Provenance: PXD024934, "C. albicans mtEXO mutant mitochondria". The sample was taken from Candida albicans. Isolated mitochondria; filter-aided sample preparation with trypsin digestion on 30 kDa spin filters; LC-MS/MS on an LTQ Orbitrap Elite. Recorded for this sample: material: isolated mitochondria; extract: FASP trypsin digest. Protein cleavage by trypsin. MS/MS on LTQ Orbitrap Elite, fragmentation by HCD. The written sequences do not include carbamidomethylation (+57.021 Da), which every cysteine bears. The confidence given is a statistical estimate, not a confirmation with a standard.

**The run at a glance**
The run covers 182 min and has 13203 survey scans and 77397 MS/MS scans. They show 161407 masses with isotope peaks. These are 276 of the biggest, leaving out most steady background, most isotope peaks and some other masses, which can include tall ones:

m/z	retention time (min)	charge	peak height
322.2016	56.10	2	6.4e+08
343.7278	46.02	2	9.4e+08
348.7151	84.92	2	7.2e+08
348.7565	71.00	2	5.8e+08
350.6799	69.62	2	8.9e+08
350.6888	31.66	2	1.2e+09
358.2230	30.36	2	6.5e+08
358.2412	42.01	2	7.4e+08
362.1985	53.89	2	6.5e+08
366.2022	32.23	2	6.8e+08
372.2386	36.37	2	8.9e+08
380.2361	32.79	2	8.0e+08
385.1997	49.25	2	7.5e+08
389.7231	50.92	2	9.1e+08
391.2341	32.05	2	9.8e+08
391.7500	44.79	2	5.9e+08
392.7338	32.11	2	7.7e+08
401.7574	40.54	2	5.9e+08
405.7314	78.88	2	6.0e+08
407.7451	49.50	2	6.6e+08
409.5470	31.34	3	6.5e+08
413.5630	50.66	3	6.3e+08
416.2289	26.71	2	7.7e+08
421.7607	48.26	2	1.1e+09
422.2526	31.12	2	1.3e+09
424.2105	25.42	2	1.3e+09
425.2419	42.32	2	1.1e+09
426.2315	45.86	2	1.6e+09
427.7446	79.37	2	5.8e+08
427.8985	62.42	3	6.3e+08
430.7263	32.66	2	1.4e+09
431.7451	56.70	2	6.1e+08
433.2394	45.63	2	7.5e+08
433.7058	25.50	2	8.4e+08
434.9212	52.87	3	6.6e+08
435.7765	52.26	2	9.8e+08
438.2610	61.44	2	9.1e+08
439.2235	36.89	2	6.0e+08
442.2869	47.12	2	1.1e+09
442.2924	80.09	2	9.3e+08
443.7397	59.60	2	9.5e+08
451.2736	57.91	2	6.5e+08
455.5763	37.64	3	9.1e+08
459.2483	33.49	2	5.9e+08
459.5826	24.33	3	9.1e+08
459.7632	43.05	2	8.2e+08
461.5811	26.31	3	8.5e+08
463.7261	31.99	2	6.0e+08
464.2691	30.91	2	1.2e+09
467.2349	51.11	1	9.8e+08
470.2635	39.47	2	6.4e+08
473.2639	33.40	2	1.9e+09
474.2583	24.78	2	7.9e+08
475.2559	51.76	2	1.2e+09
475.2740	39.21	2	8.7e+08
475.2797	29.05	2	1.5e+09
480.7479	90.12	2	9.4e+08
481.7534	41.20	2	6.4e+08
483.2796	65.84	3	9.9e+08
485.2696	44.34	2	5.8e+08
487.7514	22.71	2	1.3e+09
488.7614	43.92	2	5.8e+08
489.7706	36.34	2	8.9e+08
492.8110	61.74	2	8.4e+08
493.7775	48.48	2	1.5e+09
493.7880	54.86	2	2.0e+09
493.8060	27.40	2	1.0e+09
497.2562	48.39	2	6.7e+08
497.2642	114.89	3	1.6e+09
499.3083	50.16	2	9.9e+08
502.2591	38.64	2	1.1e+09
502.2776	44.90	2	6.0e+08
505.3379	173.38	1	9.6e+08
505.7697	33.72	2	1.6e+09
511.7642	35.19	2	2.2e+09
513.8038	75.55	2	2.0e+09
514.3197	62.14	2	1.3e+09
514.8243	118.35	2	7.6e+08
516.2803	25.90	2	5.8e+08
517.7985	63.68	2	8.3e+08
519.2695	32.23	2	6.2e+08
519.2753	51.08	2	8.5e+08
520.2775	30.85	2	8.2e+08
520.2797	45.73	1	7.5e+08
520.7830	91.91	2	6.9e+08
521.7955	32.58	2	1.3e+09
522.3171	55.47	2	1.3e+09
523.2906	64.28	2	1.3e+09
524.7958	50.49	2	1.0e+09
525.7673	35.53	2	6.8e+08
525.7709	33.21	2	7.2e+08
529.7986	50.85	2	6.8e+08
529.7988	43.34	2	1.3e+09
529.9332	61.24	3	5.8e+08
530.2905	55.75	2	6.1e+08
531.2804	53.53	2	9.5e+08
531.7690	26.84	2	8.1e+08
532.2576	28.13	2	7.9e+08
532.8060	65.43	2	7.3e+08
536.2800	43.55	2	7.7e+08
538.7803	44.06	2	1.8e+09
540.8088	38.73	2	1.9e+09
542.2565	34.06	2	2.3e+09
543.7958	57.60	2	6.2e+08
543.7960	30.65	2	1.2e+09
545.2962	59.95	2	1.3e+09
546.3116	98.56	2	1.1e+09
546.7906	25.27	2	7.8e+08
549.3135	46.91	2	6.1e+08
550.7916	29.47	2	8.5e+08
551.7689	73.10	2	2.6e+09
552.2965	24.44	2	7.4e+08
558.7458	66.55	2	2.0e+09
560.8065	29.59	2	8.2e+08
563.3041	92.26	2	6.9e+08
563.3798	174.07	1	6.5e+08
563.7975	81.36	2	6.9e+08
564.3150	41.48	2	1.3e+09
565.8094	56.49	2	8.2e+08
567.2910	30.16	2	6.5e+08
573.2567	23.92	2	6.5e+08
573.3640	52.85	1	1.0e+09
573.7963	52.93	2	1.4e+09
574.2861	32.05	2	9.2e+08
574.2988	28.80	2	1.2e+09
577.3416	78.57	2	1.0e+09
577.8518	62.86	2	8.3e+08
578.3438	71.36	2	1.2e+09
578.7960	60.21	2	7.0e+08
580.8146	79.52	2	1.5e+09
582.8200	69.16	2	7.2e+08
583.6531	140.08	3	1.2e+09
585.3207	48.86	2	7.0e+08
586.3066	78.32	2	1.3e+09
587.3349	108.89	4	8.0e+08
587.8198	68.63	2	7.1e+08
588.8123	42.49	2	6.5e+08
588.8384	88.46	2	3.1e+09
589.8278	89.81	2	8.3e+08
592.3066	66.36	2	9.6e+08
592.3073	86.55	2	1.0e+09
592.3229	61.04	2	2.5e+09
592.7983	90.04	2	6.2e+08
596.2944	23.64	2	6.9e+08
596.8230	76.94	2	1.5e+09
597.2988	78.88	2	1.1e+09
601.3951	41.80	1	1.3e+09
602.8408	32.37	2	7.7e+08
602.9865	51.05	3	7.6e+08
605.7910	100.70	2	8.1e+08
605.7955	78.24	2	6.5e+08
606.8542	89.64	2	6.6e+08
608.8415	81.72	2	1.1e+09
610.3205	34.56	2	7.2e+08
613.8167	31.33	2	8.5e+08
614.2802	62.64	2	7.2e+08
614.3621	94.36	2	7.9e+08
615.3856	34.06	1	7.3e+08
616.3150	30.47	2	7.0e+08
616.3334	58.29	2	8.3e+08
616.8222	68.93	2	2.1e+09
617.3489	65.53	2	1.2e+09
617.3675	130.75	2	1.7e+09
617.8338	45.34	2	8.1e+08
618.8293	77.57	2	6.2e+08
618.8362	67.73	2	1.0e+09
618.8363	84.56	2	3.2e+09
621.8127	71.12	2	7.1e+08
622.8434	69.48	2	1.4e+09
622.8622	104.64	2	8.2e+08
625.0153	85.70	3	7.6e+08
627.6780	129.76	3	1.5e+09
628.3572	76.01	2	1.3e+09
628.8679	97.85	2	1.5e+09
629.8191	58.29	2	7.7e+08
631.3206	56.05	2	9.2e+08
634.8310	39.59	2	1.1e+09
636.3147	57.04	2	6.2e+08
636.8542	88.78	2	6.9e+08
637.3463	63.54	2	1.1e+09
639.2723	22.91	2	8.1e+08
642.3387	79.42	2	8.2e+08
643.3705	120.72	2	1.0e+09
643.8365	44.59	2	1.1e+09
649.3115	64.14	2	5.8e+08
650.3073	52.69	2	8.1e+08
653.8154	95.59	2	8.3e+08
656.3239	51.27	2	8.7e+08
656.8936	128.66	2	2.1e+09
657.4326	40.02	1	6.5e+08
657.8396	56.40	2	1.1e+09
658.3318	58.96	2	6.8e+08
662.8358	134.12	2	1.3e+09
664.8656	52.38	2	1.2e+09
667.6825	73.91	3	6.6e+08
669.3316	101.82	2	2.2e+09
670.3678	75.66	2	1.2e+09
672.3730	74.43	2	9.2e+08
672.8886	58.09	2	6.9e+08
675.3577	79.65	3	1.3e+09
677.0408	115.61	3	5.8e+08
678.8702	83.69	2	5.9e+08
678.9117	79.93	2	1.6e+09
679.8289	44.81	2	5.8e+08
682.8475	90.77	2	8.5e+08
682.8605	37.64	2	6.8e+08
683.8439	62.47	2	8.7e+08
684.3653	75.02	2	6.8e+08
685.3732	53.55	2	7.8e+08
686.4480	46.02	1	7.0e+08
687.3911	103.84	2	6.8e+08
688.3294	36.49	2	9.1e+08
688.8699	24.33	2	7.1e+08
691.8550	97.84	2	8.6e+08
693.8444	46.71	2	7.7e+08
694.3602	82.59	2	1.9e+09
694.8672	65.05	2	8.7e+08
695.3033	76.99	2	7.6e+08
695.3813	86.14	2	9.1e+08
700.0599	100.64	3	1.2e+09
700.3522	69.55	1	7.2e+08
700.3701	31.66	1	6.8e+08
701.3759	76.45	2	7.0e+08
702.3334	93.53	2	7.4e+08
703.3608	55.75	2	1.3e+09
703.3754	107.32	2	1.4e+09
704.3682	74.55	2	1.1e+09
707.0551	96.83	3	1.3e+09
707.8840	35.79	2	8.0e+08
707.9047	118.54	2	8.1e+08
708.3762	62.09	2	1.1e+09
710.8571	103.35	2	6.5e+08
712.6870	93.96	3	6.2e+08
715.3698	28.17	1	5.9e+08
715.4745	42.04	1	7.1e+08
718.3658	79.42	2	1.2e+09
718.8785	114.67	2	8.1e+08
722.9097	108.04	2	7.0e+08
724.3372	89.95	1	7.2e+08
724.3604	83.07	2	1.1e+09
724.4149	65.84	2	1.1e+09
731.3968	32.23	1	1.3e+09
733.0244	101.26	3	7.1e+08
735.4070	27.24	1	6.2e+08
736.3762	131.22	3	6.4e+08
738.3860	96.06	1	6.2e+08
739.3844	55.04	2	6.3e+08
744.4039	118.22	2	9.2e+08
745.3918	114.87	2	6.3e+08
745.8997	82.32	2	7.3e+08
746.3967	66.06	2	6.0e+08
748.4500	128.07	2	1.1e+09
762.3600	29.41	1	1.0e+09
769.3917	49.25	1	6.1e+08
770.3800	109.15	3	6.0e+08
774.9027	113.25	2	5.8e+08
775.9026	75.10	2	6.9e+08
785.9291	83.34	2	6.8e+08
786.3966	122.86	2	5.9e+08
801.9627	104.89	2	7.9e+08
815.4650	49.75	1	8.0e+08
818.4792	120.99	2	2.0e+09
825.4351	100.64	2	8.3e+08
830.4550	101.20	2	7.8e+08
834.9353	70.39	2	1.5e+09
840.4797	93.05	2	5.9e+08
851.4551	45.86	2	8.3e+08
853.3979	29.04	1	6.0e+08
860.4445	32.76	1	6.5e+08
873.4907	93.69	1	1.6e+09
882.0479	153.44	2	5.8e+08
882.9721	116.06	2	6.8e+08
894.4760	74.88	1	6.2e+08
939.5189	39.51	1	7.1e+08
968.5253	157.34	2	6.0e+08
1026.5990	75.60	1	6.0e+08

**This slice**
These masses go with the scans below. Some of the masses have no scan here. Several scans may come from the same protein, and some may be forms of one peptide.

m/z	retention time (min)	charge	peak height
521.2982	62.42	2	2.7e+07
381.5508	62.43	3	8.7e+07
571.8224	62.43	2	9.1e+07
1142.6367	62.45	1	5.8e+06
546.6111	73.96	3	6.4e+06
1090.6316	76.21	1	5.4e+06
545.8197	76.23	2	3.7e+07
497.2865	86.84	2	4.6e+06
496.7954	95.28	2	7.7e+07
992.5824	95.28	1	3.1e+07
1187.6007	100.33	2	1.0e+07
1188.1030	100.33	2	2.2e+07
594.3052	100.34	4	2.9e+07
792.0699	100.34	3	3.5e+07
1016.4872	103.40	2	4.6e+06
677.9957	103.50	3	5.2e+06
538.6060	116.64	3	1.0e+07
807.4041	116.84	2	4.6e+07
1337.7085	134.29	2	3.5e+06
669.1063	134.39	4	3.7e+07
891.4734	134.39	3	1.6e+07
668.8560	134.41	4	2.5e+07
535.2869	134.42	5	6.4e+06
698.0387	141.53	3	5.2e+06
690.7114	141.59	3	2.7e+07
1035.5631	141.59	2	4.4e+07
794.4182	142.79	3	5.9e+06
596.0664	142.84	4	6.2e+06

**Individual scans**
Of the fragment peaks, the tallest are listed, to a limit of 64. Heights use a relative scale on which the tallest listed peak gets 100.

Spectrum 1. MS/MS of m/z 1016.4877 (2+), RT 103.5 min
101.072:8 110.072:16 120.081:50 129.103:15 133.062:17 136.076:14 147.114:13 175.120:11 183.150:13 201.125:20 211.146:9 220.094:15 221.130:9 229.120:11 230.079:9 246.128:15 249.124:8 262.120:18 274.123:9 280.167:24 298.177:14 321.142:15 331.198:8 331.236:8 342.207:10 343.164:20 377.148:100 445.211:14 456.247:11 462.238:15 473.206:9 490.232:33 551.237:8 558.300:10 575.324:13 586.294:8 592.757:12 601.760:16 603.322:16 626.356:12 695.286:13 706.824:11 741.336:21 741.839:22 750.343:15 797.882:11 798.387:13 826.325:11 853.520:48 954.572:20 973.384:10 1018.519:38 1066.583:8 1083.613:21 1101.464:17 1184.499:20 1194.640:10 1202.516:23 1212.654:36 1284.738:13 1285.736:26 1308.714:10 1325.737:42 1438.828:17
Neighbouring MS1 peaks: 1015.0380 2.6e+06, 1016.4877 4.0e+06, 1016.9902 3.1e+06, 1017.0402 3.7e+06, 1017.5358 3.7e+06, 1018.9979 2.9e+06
Annotation: y1 133.062 | y2 220.094 | y3 321.142 | b5 695.286 | b6 826.325 | b8 1101.464 | b8(2+) 551.237 | b9 1202.516 | b9(2+) 601.760 | b11(2+) 706.824 | b12(2+) 750.343 | b2-18 274.123 | b9-18 1184.499 | b9-18(2+) 592.757 | b12-18(2+) 741.336 | b12-17(2+) 741.839 | b13-18(2+) 797.882 | int PIS-18 280.167 | int PIS 298.177 | imm(Q) 101.072 | imm(H) 110.072 | imm(F) 120.081 | imm(Y) 136.076 | b13-18(2+) iso1 798.387
Possible identities:
  YQHHEMFQTPISLVTSN: 0.99
Source protein: Small ribosomal subunit protein mS29 (CAALFM_C602370CA, A0A1D8PPW1)

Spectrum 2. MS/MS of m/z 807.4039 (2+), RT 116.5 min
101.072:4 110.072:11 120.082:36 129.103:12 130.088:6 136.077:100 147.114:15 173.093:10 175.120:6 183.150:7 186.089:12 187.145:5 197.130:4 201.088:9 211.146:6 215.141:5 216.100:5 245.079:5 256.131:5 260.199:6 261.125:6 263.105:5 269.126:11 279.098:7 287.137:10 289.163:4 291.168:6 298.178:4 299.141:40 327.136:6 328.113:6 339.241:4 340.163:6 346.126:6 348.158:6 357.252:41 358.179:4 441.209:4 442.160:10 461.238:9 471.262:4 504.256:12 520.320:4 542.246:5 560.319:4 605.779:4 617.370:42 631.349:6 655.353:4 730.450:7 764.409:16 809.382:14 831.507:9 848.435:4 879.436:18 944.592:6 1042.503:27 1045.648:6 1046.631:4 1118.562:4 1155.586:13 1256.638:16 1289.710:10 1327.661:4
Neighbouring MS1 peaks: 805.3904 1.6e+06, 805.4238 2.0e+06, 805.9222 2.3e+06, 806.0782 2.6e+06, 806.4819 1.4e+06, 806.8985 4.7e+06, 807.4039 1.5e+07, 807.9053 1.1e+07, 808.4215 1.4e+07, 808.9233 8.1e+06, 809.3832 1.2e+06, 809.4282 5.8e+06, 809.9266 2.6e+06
Annotation: y1 175.120 | y2 289.163 | y4 504.256 | y6 764.409 | y7 879.436 | y8 1042.503 | y9 1155.586 | y10 1256.638 | y11 1327.661 | b2 186.089 | b3 287.137 | b3-18 269.126 | b4-18 340.163 | b5-18 441.209 | int TA 173.093 | int TL-28 187.145 | int TL-18 197.130 | int TL 215.141 | int NT 216.100 | int DF 263.105 | int YD 279.098 | imm(Q) 101.072 | imm(F) 120.082 | imm(Y) 136.077
Possible identities:
  ANTATLYDFLSQNR: 0.99
Source protein: Small ribosomal subunit protein mS29 (CAALFM_C602370CA, A0A1D8PPW1)

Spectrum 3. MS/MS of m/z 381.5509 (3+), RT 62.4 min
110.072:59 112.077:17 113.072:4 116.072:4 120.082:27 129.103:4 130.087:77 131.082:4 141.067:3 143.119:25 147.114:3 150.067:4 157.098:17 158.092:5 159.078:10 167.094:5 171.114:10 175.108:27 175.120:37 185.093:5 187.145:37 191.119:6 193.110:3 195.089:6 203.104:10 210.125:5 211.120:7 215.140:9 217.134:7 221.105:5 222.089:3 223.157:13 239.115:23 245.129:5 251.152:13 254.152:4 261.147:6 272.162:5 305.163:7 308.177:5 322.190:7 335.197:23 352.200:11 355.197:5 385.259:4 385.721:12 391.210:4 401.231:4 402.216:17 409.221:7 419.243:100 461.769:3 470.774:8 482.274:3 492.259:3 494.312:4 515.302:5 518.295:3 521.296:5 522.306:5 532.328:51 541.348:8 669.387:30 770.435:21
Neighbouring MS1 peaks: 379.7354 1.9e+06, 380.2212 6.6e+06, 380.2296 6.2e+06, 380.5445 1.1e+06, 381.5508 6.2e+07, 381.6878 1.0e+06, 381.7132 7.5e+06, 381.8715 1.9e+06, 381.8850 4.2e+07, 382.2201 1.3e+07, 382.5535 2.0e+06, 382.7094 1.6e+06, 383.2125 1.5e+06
Annotation: y1 175.120 | y2 322.190 | y3 419.243 | y3(2+) 210.125 | y4 532.328 | y5 669.387 | y5(2+) 335.197 | y6 770.435 | y6(2+) 385.721 | y8(2+) 470.774 | y9(2+) 521.296 | b2 203.104 | y1-17 158.092 | y2-17 305.163 | y3-18 401.231 | y3-17 402.216 | y4-17 515.302 | y8-18(2+) 461.769 | b2-18 185.093 | b4-18 355.197 | a2 175.108 | int TG-28 131.082 | int TG-18 141.067 | int GL-28 143.119 | int TG 159.078 | int GL 171.114 | int LT-28 187.145 | int TH-28 211.120 | int LT 215.140 | int PF-28 217.134 | int TH-18 221.105 | int HL-28 223.157 | int TH 239.115 | int PF 245.129 | int HL 251.152 | int TGL-18 254.152 | int TGL 272.162 | int LTH 352.200 | int GLTH 409.221 | imm(H) 110.072 | imm(F) 120.082
Possible identities:
  TTGLTHLPFR: 0.99
Source protein: Small ribosomal subunit protein mS29 (CAALFM_C602370CA, A0A1D8PPW1)

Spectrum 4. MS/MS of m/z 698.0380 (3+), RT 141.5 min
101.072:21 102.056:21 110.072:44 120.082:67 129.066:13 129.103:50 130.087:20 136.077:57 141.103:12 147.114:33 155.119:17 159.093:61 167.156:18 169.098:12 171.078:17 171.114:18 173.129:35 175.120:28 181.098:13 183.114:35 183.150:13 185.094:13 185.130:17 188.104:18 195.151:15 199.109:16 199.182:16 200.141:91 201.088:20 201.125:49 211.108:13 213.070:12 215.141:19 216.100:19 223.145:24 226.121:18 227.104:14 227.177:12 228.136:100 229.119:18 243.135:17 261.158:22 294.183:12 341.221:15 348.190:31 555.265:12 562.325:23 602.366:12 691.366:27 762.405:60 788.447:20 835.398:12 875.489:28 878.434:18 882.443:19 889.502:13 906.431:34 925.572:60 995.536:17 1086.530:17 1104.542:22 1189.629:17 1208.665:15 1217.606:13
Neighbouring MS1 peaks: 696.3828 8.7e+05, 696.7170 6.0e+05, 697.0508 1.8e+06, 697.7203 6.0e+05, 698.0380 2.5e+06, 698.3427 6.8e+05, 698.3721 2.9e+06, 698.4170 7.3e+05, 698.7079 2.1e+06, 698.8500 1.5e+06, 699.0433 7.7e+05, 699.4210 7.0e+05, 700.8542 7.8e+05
Annotation: y1 147.114 | y2 261.158 | y3 348.190 | y5 562.325 | y6 691.366 | y7 762.405 | y8 875.489 | b2 228.136 | b7 835.398 | b8 906.431 | b10 1104.542 | y1-18 129.103 | y1-17 130.087 | b2-17 211.108 | b10-18 1086.530 | a2 200.141 | a8 878.434 | int LNL 341.221 | imm(Q) 101.072 | imm(E) 102.056
Possible identities:
  NLNLEQTAPTLIAETLSNK + a sodium ion in place of a proton (+21.982 Da) (site open): 0.90
Source protein: Small ribosomal subunit protein mS29 (CAALFM_C602370CA, A0A1D8PPW1)

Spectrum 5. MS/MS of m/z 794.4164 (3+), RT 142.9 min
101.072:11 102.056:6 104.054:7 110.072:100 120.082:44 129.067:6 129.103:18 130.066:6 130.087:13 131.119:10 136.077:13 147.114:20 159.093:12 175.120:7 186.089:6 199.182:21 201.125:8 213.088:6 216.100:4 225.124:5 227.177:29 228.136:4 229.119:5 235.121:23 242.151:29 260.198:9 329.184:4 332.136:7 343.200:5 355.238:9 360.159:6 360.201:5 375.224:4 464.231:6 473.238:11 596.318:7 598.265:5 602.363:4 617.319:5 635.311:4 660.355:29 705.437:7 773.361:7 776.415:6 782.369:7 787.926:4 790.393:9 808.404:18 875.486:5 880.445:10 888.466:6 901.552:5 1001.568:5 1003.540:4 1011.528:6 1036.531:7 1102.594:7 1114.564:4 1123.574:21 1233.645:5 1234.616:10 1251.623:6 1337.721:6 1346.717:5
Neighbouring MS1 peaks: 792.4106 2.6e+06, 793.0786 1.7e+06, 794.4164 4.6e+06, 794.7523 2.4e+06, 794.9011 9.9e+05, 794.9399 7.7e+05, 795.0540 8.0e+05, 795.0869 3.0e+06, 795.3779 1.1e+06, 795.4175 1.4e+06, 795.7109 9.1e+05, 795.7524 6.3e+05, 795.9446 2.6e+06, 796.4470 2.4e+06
Annotation: y1 147.114 | y2 260.198 | y6 705.437 | y11 1337.721 | b2 235.121 | b5 598.265 | b7 808.404 | b8(2+) 473.238 | b13(2+) 782.369 | y1-18 129.103 | y1-17 130.087 | y11-18(2+) 660.355 | b3-18 332.136 | b7-18 790.393 | b8-18(2+) 464.231 | b11-18(2+) 635.311 | b13-18(2+) 773.361 | int GQ 186.089 | int LL-28 199.182 | int PD 213.088 | int LL 227.177 | int PDF 360.159 | imm(Q) 101.072 | imm(E) 102.056 | imm(H) 110.072 | imm(F) 120.082
Possible identities:
  HPDFTPIHVNEFEIGQFLLK: 0.90
Source protein: Small ribosomal subunit protein mS29 (CAALFM_C602370CA, A0A1D8PPW1)

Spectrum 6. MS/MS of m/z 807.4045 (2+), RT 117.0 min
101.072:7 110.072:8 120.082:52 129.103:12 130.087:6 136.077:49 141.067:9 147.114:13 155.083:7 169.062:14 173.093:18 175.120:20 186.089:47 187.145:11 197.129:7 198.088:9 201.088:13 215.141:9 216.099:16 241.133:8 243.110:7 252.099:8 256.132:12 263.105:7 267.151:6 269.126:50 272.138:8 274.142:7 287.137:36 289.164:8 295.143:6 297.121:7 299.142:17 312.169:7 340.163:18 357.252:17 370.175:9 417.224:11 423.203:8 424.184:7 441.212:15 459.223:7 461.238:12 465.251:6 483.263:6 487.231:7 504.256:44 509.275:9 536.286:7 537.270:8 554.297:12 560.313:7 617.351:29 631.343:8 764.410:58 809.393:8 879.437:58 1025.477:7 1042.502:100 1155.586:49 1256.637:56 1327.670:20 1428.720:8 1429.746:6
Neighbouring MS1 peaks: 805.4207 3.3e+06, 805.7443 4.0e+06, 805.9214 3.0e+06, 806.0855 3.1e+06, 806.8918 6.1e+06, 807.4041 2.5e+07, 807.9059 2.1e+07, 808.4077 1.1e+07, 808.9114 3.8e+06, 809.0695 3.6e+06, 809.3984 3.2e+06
The same precursor as scan 2. The peaks in common include that scan's y2, y4, y6, y7, y8, y9, y10 and y11.
Annotation: y1 175.120 | y2 289.164 | y3 417.224 | y4 504.256 | y6 764.410 | y7 879.437 | y8 1042.502 | y9 1155.586 | y10 1256.637 | y11 1327.670 | y12 1428.720 | b2 186.089 | b3 287.137 | b5 459.223 | y2-17 272.138 | y4-17 487.231 | y8-17 1025.477 | b2-17 169.062 | b3-18 269.126 | b4-18 340.163 | b5-18 441.212 | b6-18 554.297 | int TA-18 155.083 | int TA 173.093 | int TL-28 187.145 | int TL-18 197.129 | int NT-18 198.088 | int TL 215.141 | int NT 216.099 | int QN 243.110 | int TAT-18 256.132 | int DF 263.105 | int TAT 274.142 | imm(Q) 101.072 | imm(F) 120.082 | imm(Y) 136.077
Possible identities:
  ANTATLYDFLSQNR: 0.99
Source protein: Small ribosomal subunit protein mS29 (CAALFM_C602370CA, A0A1D8PPW1)

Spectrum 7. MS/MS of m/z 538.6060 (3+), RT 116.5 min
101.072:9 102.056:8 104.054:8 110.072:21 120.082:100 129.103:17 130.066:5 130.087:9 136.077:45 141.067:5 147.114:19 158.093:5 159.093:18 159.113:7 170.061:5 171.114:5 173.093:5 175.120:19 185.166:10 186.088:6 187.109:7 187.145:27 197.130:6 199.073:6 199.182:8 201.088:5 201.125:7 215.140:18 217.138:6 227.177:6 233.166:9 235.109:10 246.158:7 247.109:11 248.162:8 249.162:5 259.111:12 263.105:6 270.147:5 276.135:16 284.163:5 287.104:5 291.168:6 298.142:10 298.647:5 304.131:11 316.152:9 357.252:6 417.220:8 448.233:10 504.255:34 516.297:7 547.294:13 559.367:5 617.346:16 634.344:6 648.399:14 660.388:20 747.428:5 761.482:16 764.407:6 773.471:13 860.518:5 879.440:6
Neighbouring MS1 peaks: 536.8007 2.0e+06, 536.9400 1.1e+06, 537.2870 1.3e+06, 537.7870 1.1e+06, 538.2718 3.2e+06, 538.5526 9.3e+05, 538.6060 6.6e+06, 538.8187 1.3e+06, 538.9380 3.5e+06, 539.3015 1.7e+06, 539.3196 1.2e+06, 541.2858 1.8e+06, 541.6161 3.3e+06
The same neutral mass as scan 6, at another charge. Recurring here: that scan's b2, y1, y3, y4, y6 and y7.
Annotation: y1 175.120 | y3 417.220 | y4 504.255 | y5 617.346 | y6 764.407 | y7 879.440 | b2 186.088 | a2 158.093 | imm(Q) 101.072 | imm(F) 120.082 | imm(Y) 136.077
Possible identities:
  ANTATLYDFLSQNR: 0.99
Source protein: Small ribosomal subunit protein mS29 (CAALFM_C602370CA, A0A1D8PPW1)

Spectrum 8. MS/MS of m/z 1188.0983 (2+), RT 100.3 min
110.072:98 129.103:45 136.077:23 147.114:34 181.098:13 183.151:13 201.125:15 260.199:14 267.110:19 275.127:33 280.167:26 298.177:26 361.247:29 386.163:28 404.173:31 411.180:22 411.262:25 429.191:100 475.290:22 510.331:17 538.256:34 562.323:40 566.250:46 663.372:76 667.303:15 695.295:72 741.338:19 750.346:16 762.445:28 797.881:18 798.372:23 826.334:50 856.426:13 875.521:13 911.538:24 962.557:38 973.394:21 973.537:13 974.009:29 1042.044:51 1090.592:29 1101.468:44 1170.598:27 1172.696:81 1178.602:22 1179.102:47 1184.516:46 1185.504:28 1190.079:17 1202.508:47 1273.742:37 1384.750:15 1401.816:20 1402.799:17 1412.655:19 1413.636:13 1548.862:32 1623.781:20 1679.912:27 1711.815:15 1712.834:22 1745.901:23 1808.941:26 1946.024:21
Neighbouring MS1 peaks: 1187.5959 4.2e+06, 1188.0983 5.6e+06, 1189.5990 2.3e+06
Annotation: y1 147.114 | y2 260.199 | y3 361.247 | y4 475.290 | y5 562.323 | y6 663.372 | y7 762.445 | y8 875.521 | y9 962.557 | y11 1172.696 | y12 1273.742 | y13 1401.816 | y14 1548.862 | y15 1679.912 | y16 1808.941 | y17 1946.024 | y18(2+) 1042.044 | b3 429.191 | b4 566.250 | b5 695.295 | b6 826.334 | b7 973.394 | b8 1101.468 | b9 1202.508 | b11 1412.655 | b12(2+) 750.346 | b14 1711.815 | b14(2+) 856.426 | y1-18 129.103 | b3-18 411.180 | b9-18 1184.516 | b12-18(2+) 741.338 | b13-18(2+) 797.881 | b13-17(2+) 798.372 | a4 538.256 | a5 667.303 | prec-18(2+) 1178.602 | prec-17(2+) 1179.102 | int IS 201.125 | int HE 267.110 | int HH 275.127 | int PIS-18 280.167 | int PIS 298.177 | int HHE 404.173 | int PISL 411.262 | int PISLV 510.331 | imm(H) 110.072 | imm(Y) 136.077
Possible identities:
  YQHHEMFQTPISLVTSNTIK selected as M+1: 0.99
Source protein: Small ribosomal subunit protein mS29 (CAALFM_C602370CA, A0A1D8PPW1)

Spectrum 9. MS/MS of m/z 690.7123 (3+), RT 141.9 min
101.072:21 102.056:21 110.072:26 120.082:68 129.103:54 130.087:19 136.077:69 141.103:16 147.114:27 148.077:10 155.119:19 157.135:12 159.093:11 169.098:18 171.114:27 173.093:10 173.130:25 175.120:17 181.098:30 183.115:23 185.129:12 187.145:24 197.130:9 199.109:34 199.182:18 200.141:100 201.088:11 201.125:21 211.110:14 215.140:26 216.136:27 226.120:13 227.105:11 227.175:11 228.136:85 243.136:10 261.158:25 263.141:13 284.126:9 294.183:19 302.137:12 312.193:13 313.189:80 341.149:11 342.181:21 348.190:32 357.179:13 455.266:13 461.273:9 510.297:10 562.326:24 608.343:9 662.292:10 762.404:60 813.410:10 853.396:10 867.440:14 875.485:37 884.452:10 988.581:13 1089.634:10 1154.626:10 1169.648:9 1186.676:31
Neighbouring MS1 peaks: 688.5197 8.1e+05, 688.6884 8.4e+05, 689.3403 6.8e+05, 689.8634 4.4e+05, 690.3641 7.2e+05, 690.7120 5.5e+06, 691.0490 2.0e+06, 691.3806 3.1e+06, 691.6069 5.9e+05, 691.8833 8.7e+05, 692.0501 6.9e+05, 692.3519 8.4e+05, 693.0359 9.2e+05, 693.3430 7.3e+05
Compared with scan 4, the neutral mass is about 21.98 Da lighter. The peaks in common include that scan's b2, y1, y2, y3, y5, y7 and y8. Moved by the same mass: that scan's b7 to 813.410, b8 to 884.452.
Annotation: y1 147.114 | y2 261.158 | y3 348.190 | y4 461.273 | y5 562.326 | y7 762.404 | y8 875.485 | y9 988.581 | y10 1089.634 | y11 1186.676 | b2 228.136 | b3 342.181 | b4 455.266 | b7 813.410 | b8 884.452 | y1-18 129.103 | y1-17 130.087 | y11-17 1169.648 | b2-17 211.110 | b8-17 867.440 | a2 200.141 | int AET-18 284.126 | int PTL-18 294.183 | int AET 302.137 | int PTL 312.193 | int NLE 357.179 | imm(Q) 101.072 | imm(E) 102.056
Possible identities:
  NLNLEQTAPTLIAETLSNK: 0.99
Source protein: Small ribosomal subunit protein mS29 (CAALFM_C602370CA, A0A1D8PPW1)

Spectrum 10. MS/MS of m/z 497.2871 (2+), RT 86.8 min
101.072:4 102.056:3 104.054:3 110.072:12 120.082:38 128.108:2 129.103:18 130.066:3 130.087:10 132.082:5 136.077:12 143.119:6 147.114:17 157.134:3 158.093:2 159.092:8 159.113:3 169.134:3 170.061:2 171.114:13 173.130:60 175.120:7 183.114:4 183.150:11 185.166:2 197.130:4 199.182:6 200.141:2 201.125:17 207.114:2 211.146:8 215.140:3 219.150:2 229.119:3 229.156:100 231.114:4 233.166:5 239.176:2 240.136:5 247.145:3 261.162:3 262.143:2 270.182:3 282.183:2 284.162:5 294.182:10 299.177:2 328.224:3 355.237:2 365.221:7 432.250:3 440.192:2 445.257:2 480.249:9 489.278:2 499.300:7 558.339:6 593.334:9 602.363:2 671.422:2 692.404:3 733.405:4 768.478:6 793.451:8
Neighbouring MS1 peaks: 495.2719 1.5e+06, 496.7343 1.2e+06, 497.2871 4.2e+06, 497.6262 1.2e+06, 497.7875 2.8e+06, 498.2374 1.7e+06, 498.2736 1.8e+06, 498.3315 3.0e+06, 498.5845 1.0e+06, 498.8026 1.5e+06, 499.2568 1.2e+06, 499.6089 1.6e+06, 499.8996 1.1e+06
Annotation: y1 147.114 | y2 294.182 | y3 365.221 | y4 480.249 | y5 593.334 | y6 692.404 | y7 793.451 | b2 201.125 | y1-18 129.103 | y1-17 130.087 | y8-17(2+) 445.257 | b2-18 183.114 | b3-18 284.162 | a2 173.130 | imm(F) 120.082
Possible identities:
  SLTVLN[Deamidated]AFK: 0.99
Source protein: Small ribosomal subunit protein mS29 (CAALFM_C602370CA, A0A1D8PPW1)

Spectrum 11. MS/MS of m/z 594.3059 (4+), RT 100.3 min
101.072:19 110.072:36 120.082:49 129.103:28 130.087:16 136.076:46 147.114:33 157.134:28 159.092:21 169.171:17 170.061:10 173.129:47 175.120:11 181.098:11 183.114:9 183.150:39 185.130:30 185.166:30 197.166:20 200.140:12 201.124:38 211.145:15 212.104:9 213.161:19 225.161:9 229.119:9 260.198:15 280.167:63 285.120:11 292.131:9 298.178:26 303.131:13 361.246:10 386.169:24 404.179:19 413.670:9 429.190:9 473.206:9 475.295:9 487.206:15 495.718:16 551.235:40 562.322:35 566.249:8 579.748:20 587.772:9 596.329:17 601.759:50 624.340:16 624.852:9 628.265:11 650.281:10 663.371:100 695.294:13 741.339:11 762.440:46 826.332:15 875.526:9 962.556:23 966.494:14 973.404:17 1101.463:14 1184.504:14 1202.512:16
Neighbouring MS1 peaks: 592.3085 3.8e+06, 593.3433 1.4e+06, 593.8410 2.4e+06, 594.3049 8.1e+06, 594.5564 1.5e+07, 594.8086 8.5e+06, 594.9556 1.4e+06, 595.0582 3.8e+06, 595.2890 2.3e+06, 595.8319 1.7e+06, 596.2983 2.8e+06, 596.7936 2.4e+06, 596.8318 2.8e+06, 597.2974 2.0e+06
Relative to scan 1, the neutral mass is about 342.23 Da heavier. Shared peaks include scan 1's b5, b6, b8, b8(2+), b9 and b9(2+). Shifted by that mass: scan 1's y1 to 475.295 (y4 here), y2 to 562.322 (y5 here), y3 to 663.371 (y6 here).
Annotation: y1 147.114 | y2 260.198 | y3 361.246 | y4 475.295 | y5 562.322 | y6 663.371 | y7 762.440 | y8 875.526 | y9 962.556 | b2 292.131 | b3 429.190 | b4 566.249 | b5 695.294 | b6 826.332 | b6(2+) 413.670 | b7 973.404 | b7(2+) 487.206 | b8 1101.463 | b8(2+) 551.235 | b9 1202.512 | b9(2+) 601.759 | b10(2+) 650.281 | y1-18 129.103 | y1-17 130.087 | b9-18 1184.504 | b12-18(2+) 741.339 | int IS-28 173.129 | int IS-18 183.114 | int PI-28 183.150 | int LV-28 185.166 | int IS 201.124 | int PI 211.145 | int LV 213.161 | int PIS-18 280.167 | int TSN-18 285.120 | int PIS 298.178 | int TSN 303.131 | int TSNT 404.179 | imm(Q) 101.072 | imm(H) 110.072 | imm(F) 120.082 | imm(Y) 136.076
Possible identities:
  YQHHEMFQTPISLVTSNTIK: 0.99
Source protein: Small ribosomal subunit protein mS29 (CAALFM_C602370CA, A0A1D8PPW1)

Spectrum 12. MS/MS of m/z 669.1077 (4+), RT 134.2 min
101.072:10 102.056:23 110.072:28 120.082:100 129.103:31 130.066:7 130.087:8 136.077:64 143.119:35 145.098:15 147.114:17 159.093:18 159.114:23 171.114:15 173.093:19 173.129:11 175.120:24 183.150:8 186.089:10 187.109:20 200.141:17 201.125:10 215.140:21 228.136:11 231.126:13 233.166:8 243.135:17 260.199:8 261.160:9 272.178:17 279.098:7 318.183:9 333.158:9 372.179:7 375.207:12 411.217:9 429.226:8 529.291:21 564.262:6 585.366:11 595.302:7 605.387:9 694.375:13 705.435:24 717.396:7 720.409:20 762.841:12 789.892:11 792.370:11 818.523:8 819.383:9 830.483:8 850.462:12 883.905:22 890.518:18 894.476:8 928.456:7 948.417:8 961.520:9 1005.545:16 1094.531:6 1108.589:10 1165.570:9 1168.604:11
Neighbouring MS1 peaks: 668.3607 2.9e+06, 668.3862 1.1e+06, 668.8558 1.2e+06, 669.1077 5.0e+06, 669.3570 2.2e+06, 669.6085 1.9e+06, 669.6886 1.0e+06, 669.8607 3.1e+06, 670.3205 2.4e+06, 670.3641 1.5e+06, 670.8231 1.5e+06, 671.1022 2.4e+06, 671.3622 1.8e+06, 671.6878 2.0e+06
Annotation: y1 147.114 | y2 260.199 | y6 705.435 | y7 818.523 | b3 429.226 | b13(2+) 789.892 | y1-18 129.103 | y1-17 130.087 | b3-18 411.217 | int GQF 333.158 | imm(Q) 101.072 | imm(E) 102.056 | imm(H) 110.072 | imm(F) 120.082 | imm(Y) 136.077
Possible identities:
  YKHPDFTPIHVNEFEIGQFLLK selected as M+1: 0.90
Source protein: Small ribosomal subunit protein mS29 (CAALFM_C602370CA, A0A1D8PPW1)

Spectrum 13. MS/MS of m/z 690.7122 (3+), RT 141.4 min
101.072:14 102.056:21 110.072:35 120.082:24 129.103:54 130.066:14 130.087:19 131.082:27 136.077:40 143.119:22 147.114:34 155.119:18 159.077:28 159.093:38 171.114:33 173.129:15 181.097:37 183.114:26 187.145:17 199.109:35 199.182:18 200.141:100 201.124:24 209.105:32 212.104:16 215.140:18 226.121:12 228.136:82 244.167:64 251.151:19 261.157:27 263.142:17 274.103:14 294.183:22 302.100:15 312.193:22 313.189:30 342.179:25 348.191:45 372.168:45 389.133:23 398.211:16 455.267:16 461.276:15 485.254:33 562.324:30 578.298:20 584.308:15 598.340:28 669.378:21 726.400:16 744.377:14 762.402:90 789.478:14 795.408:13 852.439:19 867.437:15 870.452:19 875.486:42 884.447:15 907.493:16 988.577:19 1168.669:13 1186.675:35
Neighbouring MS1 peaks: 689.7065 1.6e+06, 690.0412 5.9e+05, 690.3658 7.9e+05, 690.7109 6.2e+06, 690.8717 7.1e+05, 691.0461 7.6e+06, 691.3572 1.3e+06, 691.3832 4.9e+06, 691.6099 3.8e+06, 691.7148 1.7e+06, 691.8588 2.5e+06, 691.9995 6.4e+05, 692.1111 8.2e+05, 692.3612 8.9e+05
The same precursor as scan 9. Recurring here: scan 9's y2, y3, y4, y5, y7, y8, y9 and y11.
Annotation: y1 147.114 | y2 261.157 | y2(2+) 131.082 | y3 348.191 | y4 461.276 | y5 562.324 | y7 762.402 | y8 875.486 | y9 988.577 | y11 1186.675 | b2 228.136 | b3 342.179 | b4 455.267 | b5 584.308 | b8 884.447 | y1-18 129.103 | y1-17 130.087 | y11-18 1168.669 | b7-18 795.408 | a2 200.141 | int PTL-18 294.183 | int PTL 312.193 | imm(Q) 101.072 | imm(E) 102.056
Possible identities:
  NLNLEQTAPTLIAETLSNK: 0.99
Source protein: Small ribosomal subunit protein mS29 (CAALFM_C602370CA, A0A1D8PPW1)

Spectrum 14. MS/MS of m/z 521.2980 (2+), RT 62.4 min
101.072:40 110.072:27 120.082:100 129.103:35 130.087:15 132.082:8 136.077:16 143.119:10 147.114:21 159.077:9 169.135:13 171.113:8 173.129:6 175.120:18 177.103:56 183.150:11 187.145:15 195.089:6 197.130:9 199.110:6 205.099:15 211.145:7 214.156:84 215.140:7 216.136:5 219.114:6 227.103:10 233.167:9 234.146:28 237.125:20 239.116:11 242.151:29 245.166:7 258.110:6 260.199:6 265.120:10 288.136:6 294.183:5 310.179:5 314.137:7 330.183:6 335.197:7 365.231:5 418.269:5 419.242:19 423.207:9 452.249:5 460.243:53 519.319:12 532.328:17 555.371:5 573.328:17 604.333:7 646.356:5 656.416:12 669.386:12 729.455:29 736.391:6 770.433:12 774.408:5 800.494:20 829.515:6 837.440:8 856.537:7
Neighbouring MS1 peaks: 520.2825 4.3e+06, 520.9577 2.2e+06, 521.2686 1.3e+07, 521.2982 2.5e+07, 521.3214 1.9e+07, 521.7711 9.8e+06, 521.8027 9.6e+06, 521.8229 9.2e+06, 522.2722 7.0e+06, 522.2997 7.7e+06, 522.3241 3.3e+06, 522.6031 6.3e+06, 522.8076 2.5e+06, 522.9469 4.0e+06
Against scan 3, the neutral mass is about 101.05 Da lighter. The two peak together, so the shorter may have broken off the longer in the ion source. The peaks in common include scan 3's y1, y3, y4, y5, y5(2+) and y6.
Annotation: y1 175.120 | y3 419.242 | y4 532.328 | y5 669.386 | y5(2+) 335.197 | y6 770.433 | b2 159.077 | imm(H) 110.072 | imm(F) 120.082
Possible identities:
  TGLTHLPFR: 0.90
Source protein: Small ribosomal subunit protein mS29 (CAALFM_C602370CA, A0A1D8PPW1)

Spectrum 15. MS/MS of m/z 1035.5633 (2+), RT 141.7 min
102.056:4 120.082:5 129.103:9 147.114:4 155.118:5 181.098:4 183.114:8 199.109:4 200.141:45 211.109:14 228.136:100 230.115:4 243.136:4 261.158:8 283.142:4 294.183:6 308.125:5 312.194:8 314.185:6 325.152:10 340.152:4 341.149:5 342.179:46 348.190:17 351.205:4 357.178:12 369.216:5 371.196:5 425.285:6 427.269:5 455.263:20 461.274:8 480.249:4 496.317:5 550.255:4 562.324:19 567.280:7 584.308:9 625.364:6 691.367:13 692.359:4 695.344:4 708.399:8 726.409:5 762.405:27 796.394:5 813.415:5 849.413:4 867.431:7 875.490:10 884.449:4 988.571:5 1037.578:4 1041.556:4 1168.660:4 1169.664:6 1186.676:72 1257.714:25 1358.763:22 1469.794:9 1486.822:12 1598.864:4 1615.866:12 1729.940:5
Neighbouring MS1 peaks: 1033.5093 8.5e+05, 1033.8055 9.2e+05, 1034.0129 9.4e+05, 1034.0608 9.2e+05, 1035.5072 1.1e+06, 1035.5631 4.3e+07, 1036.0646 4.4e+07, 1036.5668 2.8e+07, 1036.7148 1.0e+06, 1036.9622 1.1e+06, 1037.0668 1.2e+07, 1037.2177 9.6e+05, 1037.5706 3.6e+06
The same neutral mass as scan 13, at another charge and at about the same time. Shared peaks include that scan's y2, y3, y4, y5, y7, y8, y9 and y11.
Annotation: y1 147.114 | y2 261.158 | y3 348.190 | y4 461.274 | y5 562.324 | y6 691.367 | y7 762.405 | y8 875.490 | y9 988.571 | y11 1186.676 | y12 1257.714 | y13 1358.763 | y14 1486.822 | y15 1615.866 | b2 228.136 | b3 342.179 | b4 455.263 | b5 584.308 | b7 813.415 | b8 884.449 | y1-18 129.103 | y11-18 1168.660 | y14-17 1469.794 | b2-17 211.109 | b3-17 325.152 | b5-17 567.280 | b6-17 695.344 | b7-17 796.394 | b8-17 867.431 | a2 200.141 | a3 314.185 | a4 427.269 | int PT-18 181.098 | int PT 199.109 | int QT 230.115 | int LE 243.136 | int PTL-18 294.183 | int PTL 312.194 | int NLE 357.178 | int LEQ 371.196 | int PTLIA 496.317 | int PTLIAE 625.364 | imm(E) 102.056 | y11-18 iso1 1169.664
Possible identities:
  NLNLEQTAPTLIAETLSNK: 0.99
Source protein: Small ribosomal subunit protein mS29 (CAALFM_C602370CA, A0A1D8PPW1)

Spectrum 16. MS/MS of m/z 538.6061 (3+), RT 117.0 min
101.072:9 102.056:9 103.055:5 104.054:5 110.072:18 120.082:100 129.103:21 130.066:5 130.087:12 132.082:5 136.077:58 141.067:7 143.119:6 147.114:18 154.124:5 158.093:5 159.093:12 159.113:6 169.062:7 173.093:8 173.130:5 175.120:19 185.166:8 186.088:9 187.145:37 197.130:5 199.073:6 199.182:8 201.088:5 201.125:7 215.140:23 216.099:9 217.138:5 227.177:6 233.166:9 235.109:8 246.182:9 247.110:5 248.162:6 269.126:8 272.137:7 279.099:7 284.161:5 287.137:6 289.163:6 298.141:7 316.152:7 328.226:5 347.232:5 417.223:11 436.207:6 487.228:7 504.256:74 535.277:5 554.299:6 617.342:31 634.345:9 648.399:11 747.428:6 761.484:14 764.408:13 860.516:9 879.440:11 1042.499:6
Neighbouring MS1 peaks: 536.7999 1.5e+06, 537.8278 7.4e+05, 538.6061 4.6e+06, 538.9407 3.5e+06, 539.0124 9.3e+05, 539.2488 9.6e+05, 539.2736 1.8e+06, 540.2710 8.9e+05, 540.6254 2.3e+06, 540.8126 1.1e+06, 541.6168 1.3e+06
The same precursor as scan 7. Recurring here: that scan's b2, y1, y3, y4, y5, y6 and y7.
Annotation: y1 175.120 | y2 289.163 | y3 417.223 | y4 504.256 | y5 617.342 | y6 764.408 | y7 879.440 | y8 1042.499 | b2 186.088 | b3 287.137 | y2-17 272.137 | y4-17 487.228 | b2-17 169.062 | b3-18 269.126 | b6-18 554.299 | a2 158.093 | int TA 173.093 | int LS-28 173.130 | int TL-28 187.145 | int TL-18 197.130 | int LS 201.125 | int TL 215.140 | int NT 216.099 | int YD 279.099 | imm(Q) 101.072 | imm(F) 120.082 | imm(Y) 136.077
Possible identities:
  ANTATLYDFLSQNR: 0.99
Source protein: Small ribosomal subunit protein mS29 (CAALFM_C602370CA, A0A1D8PPW1)

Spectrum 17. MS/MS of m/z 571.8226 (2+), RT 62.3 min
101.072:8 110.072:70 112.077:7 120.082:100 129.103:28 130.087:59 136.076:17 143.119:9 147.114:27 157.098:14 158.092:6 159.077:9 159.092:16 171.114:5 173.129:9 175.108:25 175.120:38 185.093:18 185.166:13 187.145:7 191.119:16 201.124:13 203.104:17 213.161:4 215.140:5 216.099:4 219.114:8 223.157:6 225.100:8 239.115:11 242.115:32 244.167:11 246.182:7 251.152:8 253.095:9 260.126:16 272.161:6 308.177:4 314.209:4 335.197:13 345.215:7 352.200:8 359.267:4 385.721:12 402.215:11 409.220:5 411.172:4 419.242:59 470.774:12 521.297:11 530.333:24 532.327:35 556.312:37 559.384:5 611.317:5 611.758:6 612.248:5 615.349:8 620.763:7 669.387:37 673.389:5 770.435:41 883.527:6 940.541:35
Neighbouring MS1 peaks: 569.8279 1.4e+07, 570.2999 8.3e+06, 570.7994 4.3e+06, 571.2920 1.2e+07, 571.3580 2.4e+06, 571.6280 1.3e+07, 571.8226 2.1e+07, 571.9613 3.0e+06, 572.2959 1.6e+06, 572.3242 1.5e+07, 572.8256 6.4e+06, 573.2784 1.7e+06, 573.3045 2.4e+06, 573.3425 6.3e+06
The same neutral mass as scan 3, at another charge and at about the same time. The peaks in common include scan 3's y3, y4, y5, y5(2+), y6, y6(2+), y8(2+) and y9(2+).
Annotation: y1 175.120 | y3 419.242 | y4 532.327 | y5 669.387 | y5(2+) 335.197 | y6 770.435 | y6(2+) 385.721 | y7 883.527 | y8 940.541 | y8(2+) 470.774 | y9(2+) 521.297 | b2 203.104 | b3 260.126 | b6 611.317 | y1-17 158.092 | y3-17 402.215 | b2-18 185.093 | b3-18 242.115 | a2 175.108 | int GL-28 143.119 | int TG 159.077 | int GL 171.114 | int LT-28 187.145 | int LT 215.140 | int HL-28 223.157 | int TH 239.115 | int HL 251.152 | int TGL 272.161 | int LTH 352.200 | int GLTH 409.220 | imm(H) 110.072 | imm(F) 120.082
Possible identities:
  TTGLTHLPFR: 0.99
Source protein: Small ribosomal subunit protein mS29 (CAALFM_C602370CA, A0A1D8PPW1)

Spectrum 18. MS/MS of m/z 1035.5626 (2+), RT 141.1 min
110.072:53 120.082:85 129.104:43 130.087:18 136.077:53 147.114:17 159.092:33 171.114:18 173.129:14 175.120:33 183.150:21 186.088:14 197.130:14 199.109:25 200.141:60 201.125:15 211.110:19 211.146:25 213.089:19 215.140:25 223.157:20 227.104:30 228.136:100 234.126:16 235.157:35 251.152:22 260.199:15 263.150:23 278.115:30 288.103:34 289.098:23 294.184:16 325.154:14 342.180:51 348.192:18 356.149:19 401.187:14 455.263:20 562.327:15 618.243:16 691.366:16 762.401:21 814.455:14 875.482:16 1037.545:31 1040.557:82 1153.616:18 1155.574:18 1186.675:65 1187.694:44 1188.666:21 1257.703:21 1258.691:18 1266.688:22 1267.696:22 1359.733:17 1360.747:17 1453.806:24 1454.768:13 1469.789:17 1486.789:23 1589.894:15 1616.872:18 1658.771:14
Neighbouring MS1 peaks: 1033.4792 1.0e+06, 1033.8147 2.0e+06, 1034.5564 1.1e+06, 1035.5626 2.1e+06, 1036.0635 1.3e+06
Same precursor as scan 15. Shared peaks include scan 15's y1, y3, y5, y6, y7, y8, y11 and y12.
Annotation: y1 147.114 | y3 348.192 | y5 562.327 | y6 691.366 | y7 762.401 | y8 875.482 | y11 1186.675 | y12 1257.703 | b2 228.136 | b3 342.180 | b4 455.263 | y1-18 129.104 | y1-17 130.087 | y14-17 1469.789 | b2-17 211.110 | b3-17 325.154 | a2 200.141
Possible identities:
  NLNLEQTAPTLIAETLSNK: 0.99
Source protein: Small ribosomal subunit protein mS29 (CAALFM_C602370CA, A0A1D8PPW1)

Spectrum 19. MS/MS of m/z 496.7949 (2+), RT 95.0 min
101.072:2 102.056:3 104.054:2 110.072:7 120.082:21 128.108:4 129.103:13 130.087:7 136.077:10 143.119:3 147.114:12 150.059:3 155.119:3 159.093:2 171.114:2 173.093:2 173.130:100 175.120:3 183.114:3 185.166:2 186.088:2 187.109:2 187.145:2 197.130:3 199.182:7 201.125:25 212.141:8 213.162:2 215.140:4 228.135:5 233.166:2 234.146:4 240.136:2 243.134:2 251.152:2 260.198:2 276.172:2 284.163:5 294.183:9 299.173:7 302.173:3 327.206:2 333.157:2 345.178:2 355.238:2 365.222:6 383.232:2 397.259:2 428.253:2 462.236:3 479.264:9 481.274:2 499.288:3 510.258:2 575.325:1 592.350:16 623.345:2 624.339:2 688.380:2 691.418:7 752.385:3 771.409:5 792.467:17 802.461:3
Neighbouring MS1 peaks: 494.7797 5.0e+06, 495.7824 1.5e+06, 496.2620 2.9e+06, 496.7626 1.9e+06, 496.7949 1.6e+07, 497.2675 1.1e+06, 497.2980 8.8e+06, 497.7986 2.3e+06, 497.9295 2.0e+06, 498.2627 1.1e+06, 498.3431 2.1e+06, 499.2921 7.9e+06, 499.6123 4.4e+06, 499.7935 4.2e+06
Compared with scan 10, the neutral mass is about 0.98 Da lighter. Recurring here: that scan's b2, y1, y2 and y3. Shifted by that mass: that scan's y4 to 479.264, y5 to 592.350, y6 to 691.418, y7 to 792.467.
Annotation: y1 147.114 | y2 294.183 | y3 365.222 | y4 479.264 | y4(2+) 240.136 | y5 592.350 | y6 691.418 | y7 792.467 | b2 201.125 | b3 302.173 | y1-18 129.103 | y1-17 130.087 | y2-18 276.172 | y4-17 462.236 | y5-17 575.325 | b2-18 183.114 | b3-18 284.163 | b4-18 383.232 | a2 173.130 | int VL-28 185.166 | int NA 186.088 | int LT-28 187.145 | int LT-18 197.130 | int VL 213.162 | int LT 215.140 | int LN 228.135 | int LNA 299.173 | int VLN 327.206 | int NAF 333.157 | int TVLN 428.253 | imm(F) 120.082
Possible identities:
  SLTVLNAFK: 0.99
Source protein: Small ribosomal subunit protein mS29 (CAALFM_C602370CA, A0A1D8PPW1)

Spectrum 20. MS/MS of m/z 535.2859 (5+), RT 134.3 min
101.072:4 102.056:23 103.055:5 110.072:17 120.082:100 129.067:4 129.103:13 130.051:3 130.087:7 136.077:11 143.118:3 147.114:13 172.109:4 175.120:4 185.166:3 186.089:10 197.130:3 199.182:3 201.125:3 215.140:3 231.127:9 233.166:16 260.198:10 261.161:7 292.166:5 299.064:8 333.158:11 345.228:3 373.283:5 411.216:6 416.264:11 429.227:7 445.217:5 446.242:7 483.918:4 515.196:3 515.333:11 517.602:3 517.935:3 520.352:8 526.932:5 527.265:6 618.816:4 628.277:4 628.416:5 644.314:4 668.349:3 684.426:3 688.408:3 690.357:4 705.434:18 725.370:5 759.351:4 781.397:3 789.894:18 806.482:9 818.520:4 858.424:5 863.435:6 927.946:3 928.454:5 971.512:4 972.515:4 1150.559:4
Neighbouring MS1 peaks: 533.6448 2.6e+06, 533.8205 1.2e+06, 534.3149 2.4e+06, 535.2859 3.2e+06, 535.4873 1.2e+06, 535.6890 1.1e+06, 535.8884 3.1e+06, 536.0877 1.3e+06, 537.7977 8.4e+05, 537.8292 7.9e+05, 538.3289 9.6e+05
Against scan 5, the neutral mass is about 291.17 Da heavier. The peaks in common include scan 5's y1, y2 and y6. Shifted by that mass, divided by the ion's charge: that scan's b8(2+) to 618.816 (b10(2+) here), b13(2+) to 927.946 (b15(2+) here).
Annotation: y1 147.114 | y2 260.198 | y3 373.283 | y4 520.352 | y6 705.434 | y7 818.520 | b2 292.166 | b3 429.227 | b7(2+) 445.217 | b10(2+) 618.816 | b11(2+) 668.349 | b12(2+) 725.370 | b12(3+) 483.918 | b13(2+) 789.894 | b13(3+) 526.932 | b14(2+) 863.435 | b15(2+) 927.946 | b19(2+) 1150.559 | y1-18 129.103 | y1-17 130.087 | y6-17 688.408 | b3-18 411.216 | int GQ 186.089 | int FL-28 233.166 | int FL 261.161 | int GQF 333.158 | int IGQF 446.242 | int PIHVNE 690.357 | imm(Q) 101.072 | imm(E) 102.056 | imm(H) 110.072 | imm(F) 120.082 | imm(Y) 136.077 | b13(3+) iso1 527.265 | b15(2+) iso1 928.454
Possible identities:
  YKHPDFTPIHVNEFEIGQFLLK: 0.99
Source protein: Small ribosomal subunit protein mS29 (CAALFM_C602370CA, A0A1D8PPW1)

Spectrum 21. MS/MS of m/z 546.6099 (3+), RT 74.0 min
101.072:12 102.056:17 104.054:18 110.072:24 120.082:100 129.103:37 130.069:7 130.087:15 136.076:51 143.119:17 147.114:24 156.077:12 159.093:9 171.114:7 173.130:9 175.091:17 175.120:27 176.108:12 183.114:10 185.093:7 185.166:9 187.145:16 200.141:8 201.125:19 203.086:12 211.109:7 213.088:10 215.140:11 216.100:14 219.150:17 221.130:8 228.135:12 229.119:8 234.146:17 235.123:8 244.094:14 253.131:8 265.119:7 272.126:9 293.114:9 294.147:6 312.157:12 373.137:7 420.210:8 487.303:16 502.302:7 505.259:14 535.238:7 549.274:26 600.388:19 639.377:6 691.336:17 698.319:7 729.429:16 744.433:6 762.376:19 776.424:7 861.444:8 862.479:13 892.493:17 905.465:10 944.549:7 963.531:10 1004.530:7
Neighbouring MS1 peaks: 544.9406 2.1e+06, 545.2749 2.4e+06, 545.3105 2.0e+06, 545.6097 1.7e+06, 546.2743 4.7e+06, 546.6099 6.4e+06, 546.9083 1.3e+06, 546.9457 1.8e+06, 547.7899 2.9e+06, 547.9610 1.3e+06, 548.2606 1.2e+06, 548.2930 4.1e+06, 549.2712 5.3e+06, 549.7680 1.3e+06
Annotation: y1 147.114 | y2 234.146 | y4 420.210 | y5 535.238 | y7 776.424 | y8 905.465 | y9 1004.530 | y13(2+) 762.376 | b2 228.135 | y1-18 129.103 | y1-17 130.087 | b2-17 211.109 | a2 200.141 | int NEE 373.137 | imm(E) 102.056 | imm(F) 120.082
Possible identities:
  INEEFVEKLDGESK selected as M+1: 0.99
Source protein: Small ribosomal subunit protein mS29 (CAALFM_C602370CA, A0A1D8PPW1)

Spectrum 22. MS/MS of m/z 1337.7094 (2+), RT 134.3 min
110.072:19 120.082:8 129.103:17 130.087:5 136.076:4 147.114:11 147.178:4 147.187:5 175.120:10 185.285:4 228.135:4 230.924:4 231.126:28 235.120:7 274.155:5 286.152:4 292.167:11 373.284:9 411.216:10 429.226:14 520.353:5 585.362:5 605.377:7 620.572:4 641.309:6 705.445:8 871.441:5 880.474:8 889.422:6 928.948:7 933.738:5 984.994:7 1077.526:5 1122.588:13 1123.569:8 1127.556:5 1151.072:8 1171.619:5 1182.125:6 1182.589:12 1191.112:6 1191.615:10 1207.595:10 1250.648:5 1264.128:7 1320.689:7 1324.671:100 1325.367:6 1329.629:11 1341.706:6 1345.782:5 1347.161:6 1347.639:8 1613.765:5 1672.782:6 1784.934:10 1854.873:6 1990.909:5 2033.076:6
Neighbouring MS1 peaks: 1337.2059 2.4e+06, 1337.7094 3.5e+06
Annotation: y1 147.114 | y3 373.284 | y4 520.353 | y19(2+) 1122.588 | y20(2+) 1191.112 | b2 292.167 | b3 429.226 | b5 641.309 | b7 889.422 | b15 1854.873 | y1-18 129.103 | y1-17 130.087 | y11-17 1320.689 | y20-18(2+) 1182.125 | b2-18 274.155 | b3-18 411.216 | imm(H) 110.072 | imm(F) 120.082 | imm(Y) 136.076 | y20(2+) iso1 1191.615
Possible identities:
  YKHPDFTPIHVNEFEIGQFLLK selected as M+2: 0.80
  YKHPDFTPIHVN[Deamidated]EFEIGQFLLK selected as M+1: 0.10
Source protein: Small ribosomal subunit protein mS29 (CAALFM_C602370CA, A0A1D8PPW1)

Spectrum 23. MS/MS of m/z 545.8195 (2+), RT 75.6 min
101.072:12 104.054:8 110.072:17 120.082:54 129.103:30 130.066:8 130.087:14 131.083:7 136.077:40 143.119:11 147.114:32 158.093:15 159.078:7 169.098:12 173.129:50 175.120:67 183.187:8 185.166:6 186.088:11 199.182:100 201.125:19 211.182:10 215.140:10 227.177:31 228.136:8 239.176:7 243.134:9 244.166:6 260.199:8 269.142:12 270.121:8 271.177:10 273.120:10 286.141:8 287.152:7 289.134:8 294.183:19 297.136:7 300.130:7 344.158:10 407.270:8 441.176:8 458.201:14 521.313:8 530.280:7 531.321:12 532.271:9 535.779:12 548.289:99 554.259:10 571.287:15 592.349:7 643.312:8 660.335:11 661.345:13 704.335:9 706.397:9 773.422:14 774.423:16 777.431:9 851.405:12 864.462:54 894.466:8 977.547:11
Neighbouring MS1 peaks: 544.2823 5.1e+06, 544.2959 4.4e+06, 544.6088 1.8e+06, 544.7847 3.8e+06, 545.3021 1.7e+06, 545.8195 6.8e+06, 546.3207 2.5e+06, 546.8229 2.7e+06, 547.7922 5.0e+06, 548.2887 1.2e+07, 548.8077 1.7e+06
Annotation: y1 147.114 | y2 294.183 | y3 407.270 | y4 521.313 | y5 592.349 | y6 706.397 | y7 777.431 | y8 864.462 | y9 977.547 | b2 227.177 | y1-18 129.103 | y1-17 130.087 | a2 199.182 | int SAN 273.120 | int NAN 300.130 | int SANA 344.158 | imm(F) 120.082
Possible identities:
  ILSANANIFK: 0.99
Source protein: Small ribosomal subunit protein mS29 (CAALFM_C602370CA, A0A1D8PPW1)

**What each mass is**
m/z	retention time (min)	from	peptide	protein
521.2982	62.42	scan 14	TGLTHLPFR	Small ribosomal subunit protein mS29 (A0A1D8PPW1)
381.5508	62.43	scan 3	TTGLTHLPFR	Small ribosomal subunit protein mS29 (A0A1D8PPW1)
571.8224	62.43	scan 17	TTGLTHLPFR	Small ribosomal subunit protein mS29 (A0A1D8PPW1)
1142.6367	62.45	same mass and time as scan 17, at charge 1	TTGLTHLPFR	Small ribosomal subunit protein mS29 (A0A1D8PPW1)
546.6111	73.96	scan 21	INEEFVEKLDGESK selected as M+1	Small ribosomal subunit protein mS29 (A0A1D8PPW1)
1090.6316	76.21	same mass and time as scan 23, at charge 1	ILSANANIFK	Small ribosomal subunit protein mS29 (A0A1D8PPW1)
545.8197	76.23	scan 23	ILSANANIFK	Small ribosomal subunit protein mS29 (A0A1D8PPW1)
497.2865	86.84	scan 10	SLTVLN[Deamidated]AFK	Small ribosomal subunit protein mS29 (A0A1D8PPW1)
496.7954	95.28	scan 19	SLTVLNAFK	Small ribosomal subunit protein mS29 (A0A1D8PPW1)
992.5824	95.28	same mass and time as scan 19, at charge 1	SLTVLNAFK	Small ribosomal subunit protein mS29 (A0A1D8PPW1)
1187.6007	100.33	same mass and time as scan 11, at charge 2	YQHHEMFQTPISLVTSNTIK	Small ribosomal subunit protein mS29 (A0A1D8PPW1)
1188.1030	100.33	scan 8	YQHHEMFQTPISLVTSNTIK selected as M+1	Small ribosomal subunit protein mS29 (A0A1D8PPW1)
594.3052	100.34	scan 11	YQHHEMFQTPISLVTSNTIK	Small ribosomal subunit protein mS29 (A0A1D8PPW1)
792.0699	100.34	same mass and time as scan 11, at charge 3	YQHHEMFQTPISLVTSNTIK	Small ribosomal subunit protein mS29 (A0A1D8PPW1)
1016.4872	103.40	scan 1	YQHHEMFQTPISLVTSN	Small ribosomal subunit protein mS29 (A0A1D8PPW1)
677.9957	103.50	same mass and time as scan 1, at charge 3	YQHHEMFQTPISLVTSN	Small ribosomal subunit protein mS29 (A0A1D8PPW1)
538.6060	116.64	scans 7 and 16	ANTATLYDFLSQNR	Small ribosomal subunit protein mS29 (A0A1D8PPW1)
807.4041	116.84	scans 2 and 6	ANTATLYDFLSQNR	Small ribosomal subunit protein mS29 (A0A1D8PPW1)
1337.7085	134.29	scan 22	YKHPDFTPIHVNEFEIGQFLLK selected as M+2 (uncertain)	Small ribosomal subunit protein mS29 (A0A1D8PPW1)
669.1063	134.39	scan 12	YKHPDFTPIHVNEFEIGQFLLK selected as M+1	Small ribosomal subunit protein mS29 (A0A1D8PPW1)
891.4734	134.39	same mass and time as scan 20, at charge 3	YKHPDFTPIHVNEFEIGQFLLK	Small ribosomal subunit protein mS29 (A0A1D8PPW1)
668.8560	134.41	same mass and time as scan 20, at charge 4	YKHPDFTPIHVNEFEIGQFLLK	Small ribosomal subunit protein mS29 (A0A1D8PPW1)
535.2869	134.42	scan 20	YKHPDFTPIHVNEFEIGQFLLK	Small ribosomal subunit protein mS29 (A0A1D8PPW1)
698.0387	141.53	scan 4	NLNLEQTAPTLIAETLSNK plus a sodium ion in place of a proton (+21.982 Da), site not determined	Small ribosomal subunit protein mS29 (A0A1D8PPW1)
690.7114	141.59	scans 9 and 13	NLNLEQTAPTLIAETLSNK	Small ribosomal subunit protein mS29 (A0A1D8PPW1)
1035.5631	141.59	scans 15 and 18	NLNLEQTAPTLIAETLSNK	Small ribosomal subunit protein mS29 (A0A1D8PPW1)
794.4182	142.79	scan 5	HPDFTPIHVNEFEIGQFLLK	Small ribosomal subunit protein mS29 (A0A1D8PPW1)
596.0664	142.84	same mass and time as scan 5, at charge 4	HPDFTPIHVNEFEIGQFLLK	Small ribosomal subunit protein mS29 (A0A1D8PPW1)

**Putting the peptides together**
- Scans 1, 2, 3, 4, 5, 6, 7, 8, 9, 10, 11, 12, 13, 14, 15, 16, 17, 18, 19, 20, 21, 22 and 23: 11 peptides of Small ribosomal subunit protein mS29 (CAALFM_C602370CA, A0A1D8PPW1). These scans cover residues 70-79, 84-102, 119-127, 129-162, 235-244, 265-278 and 323-344 of its 483 residues.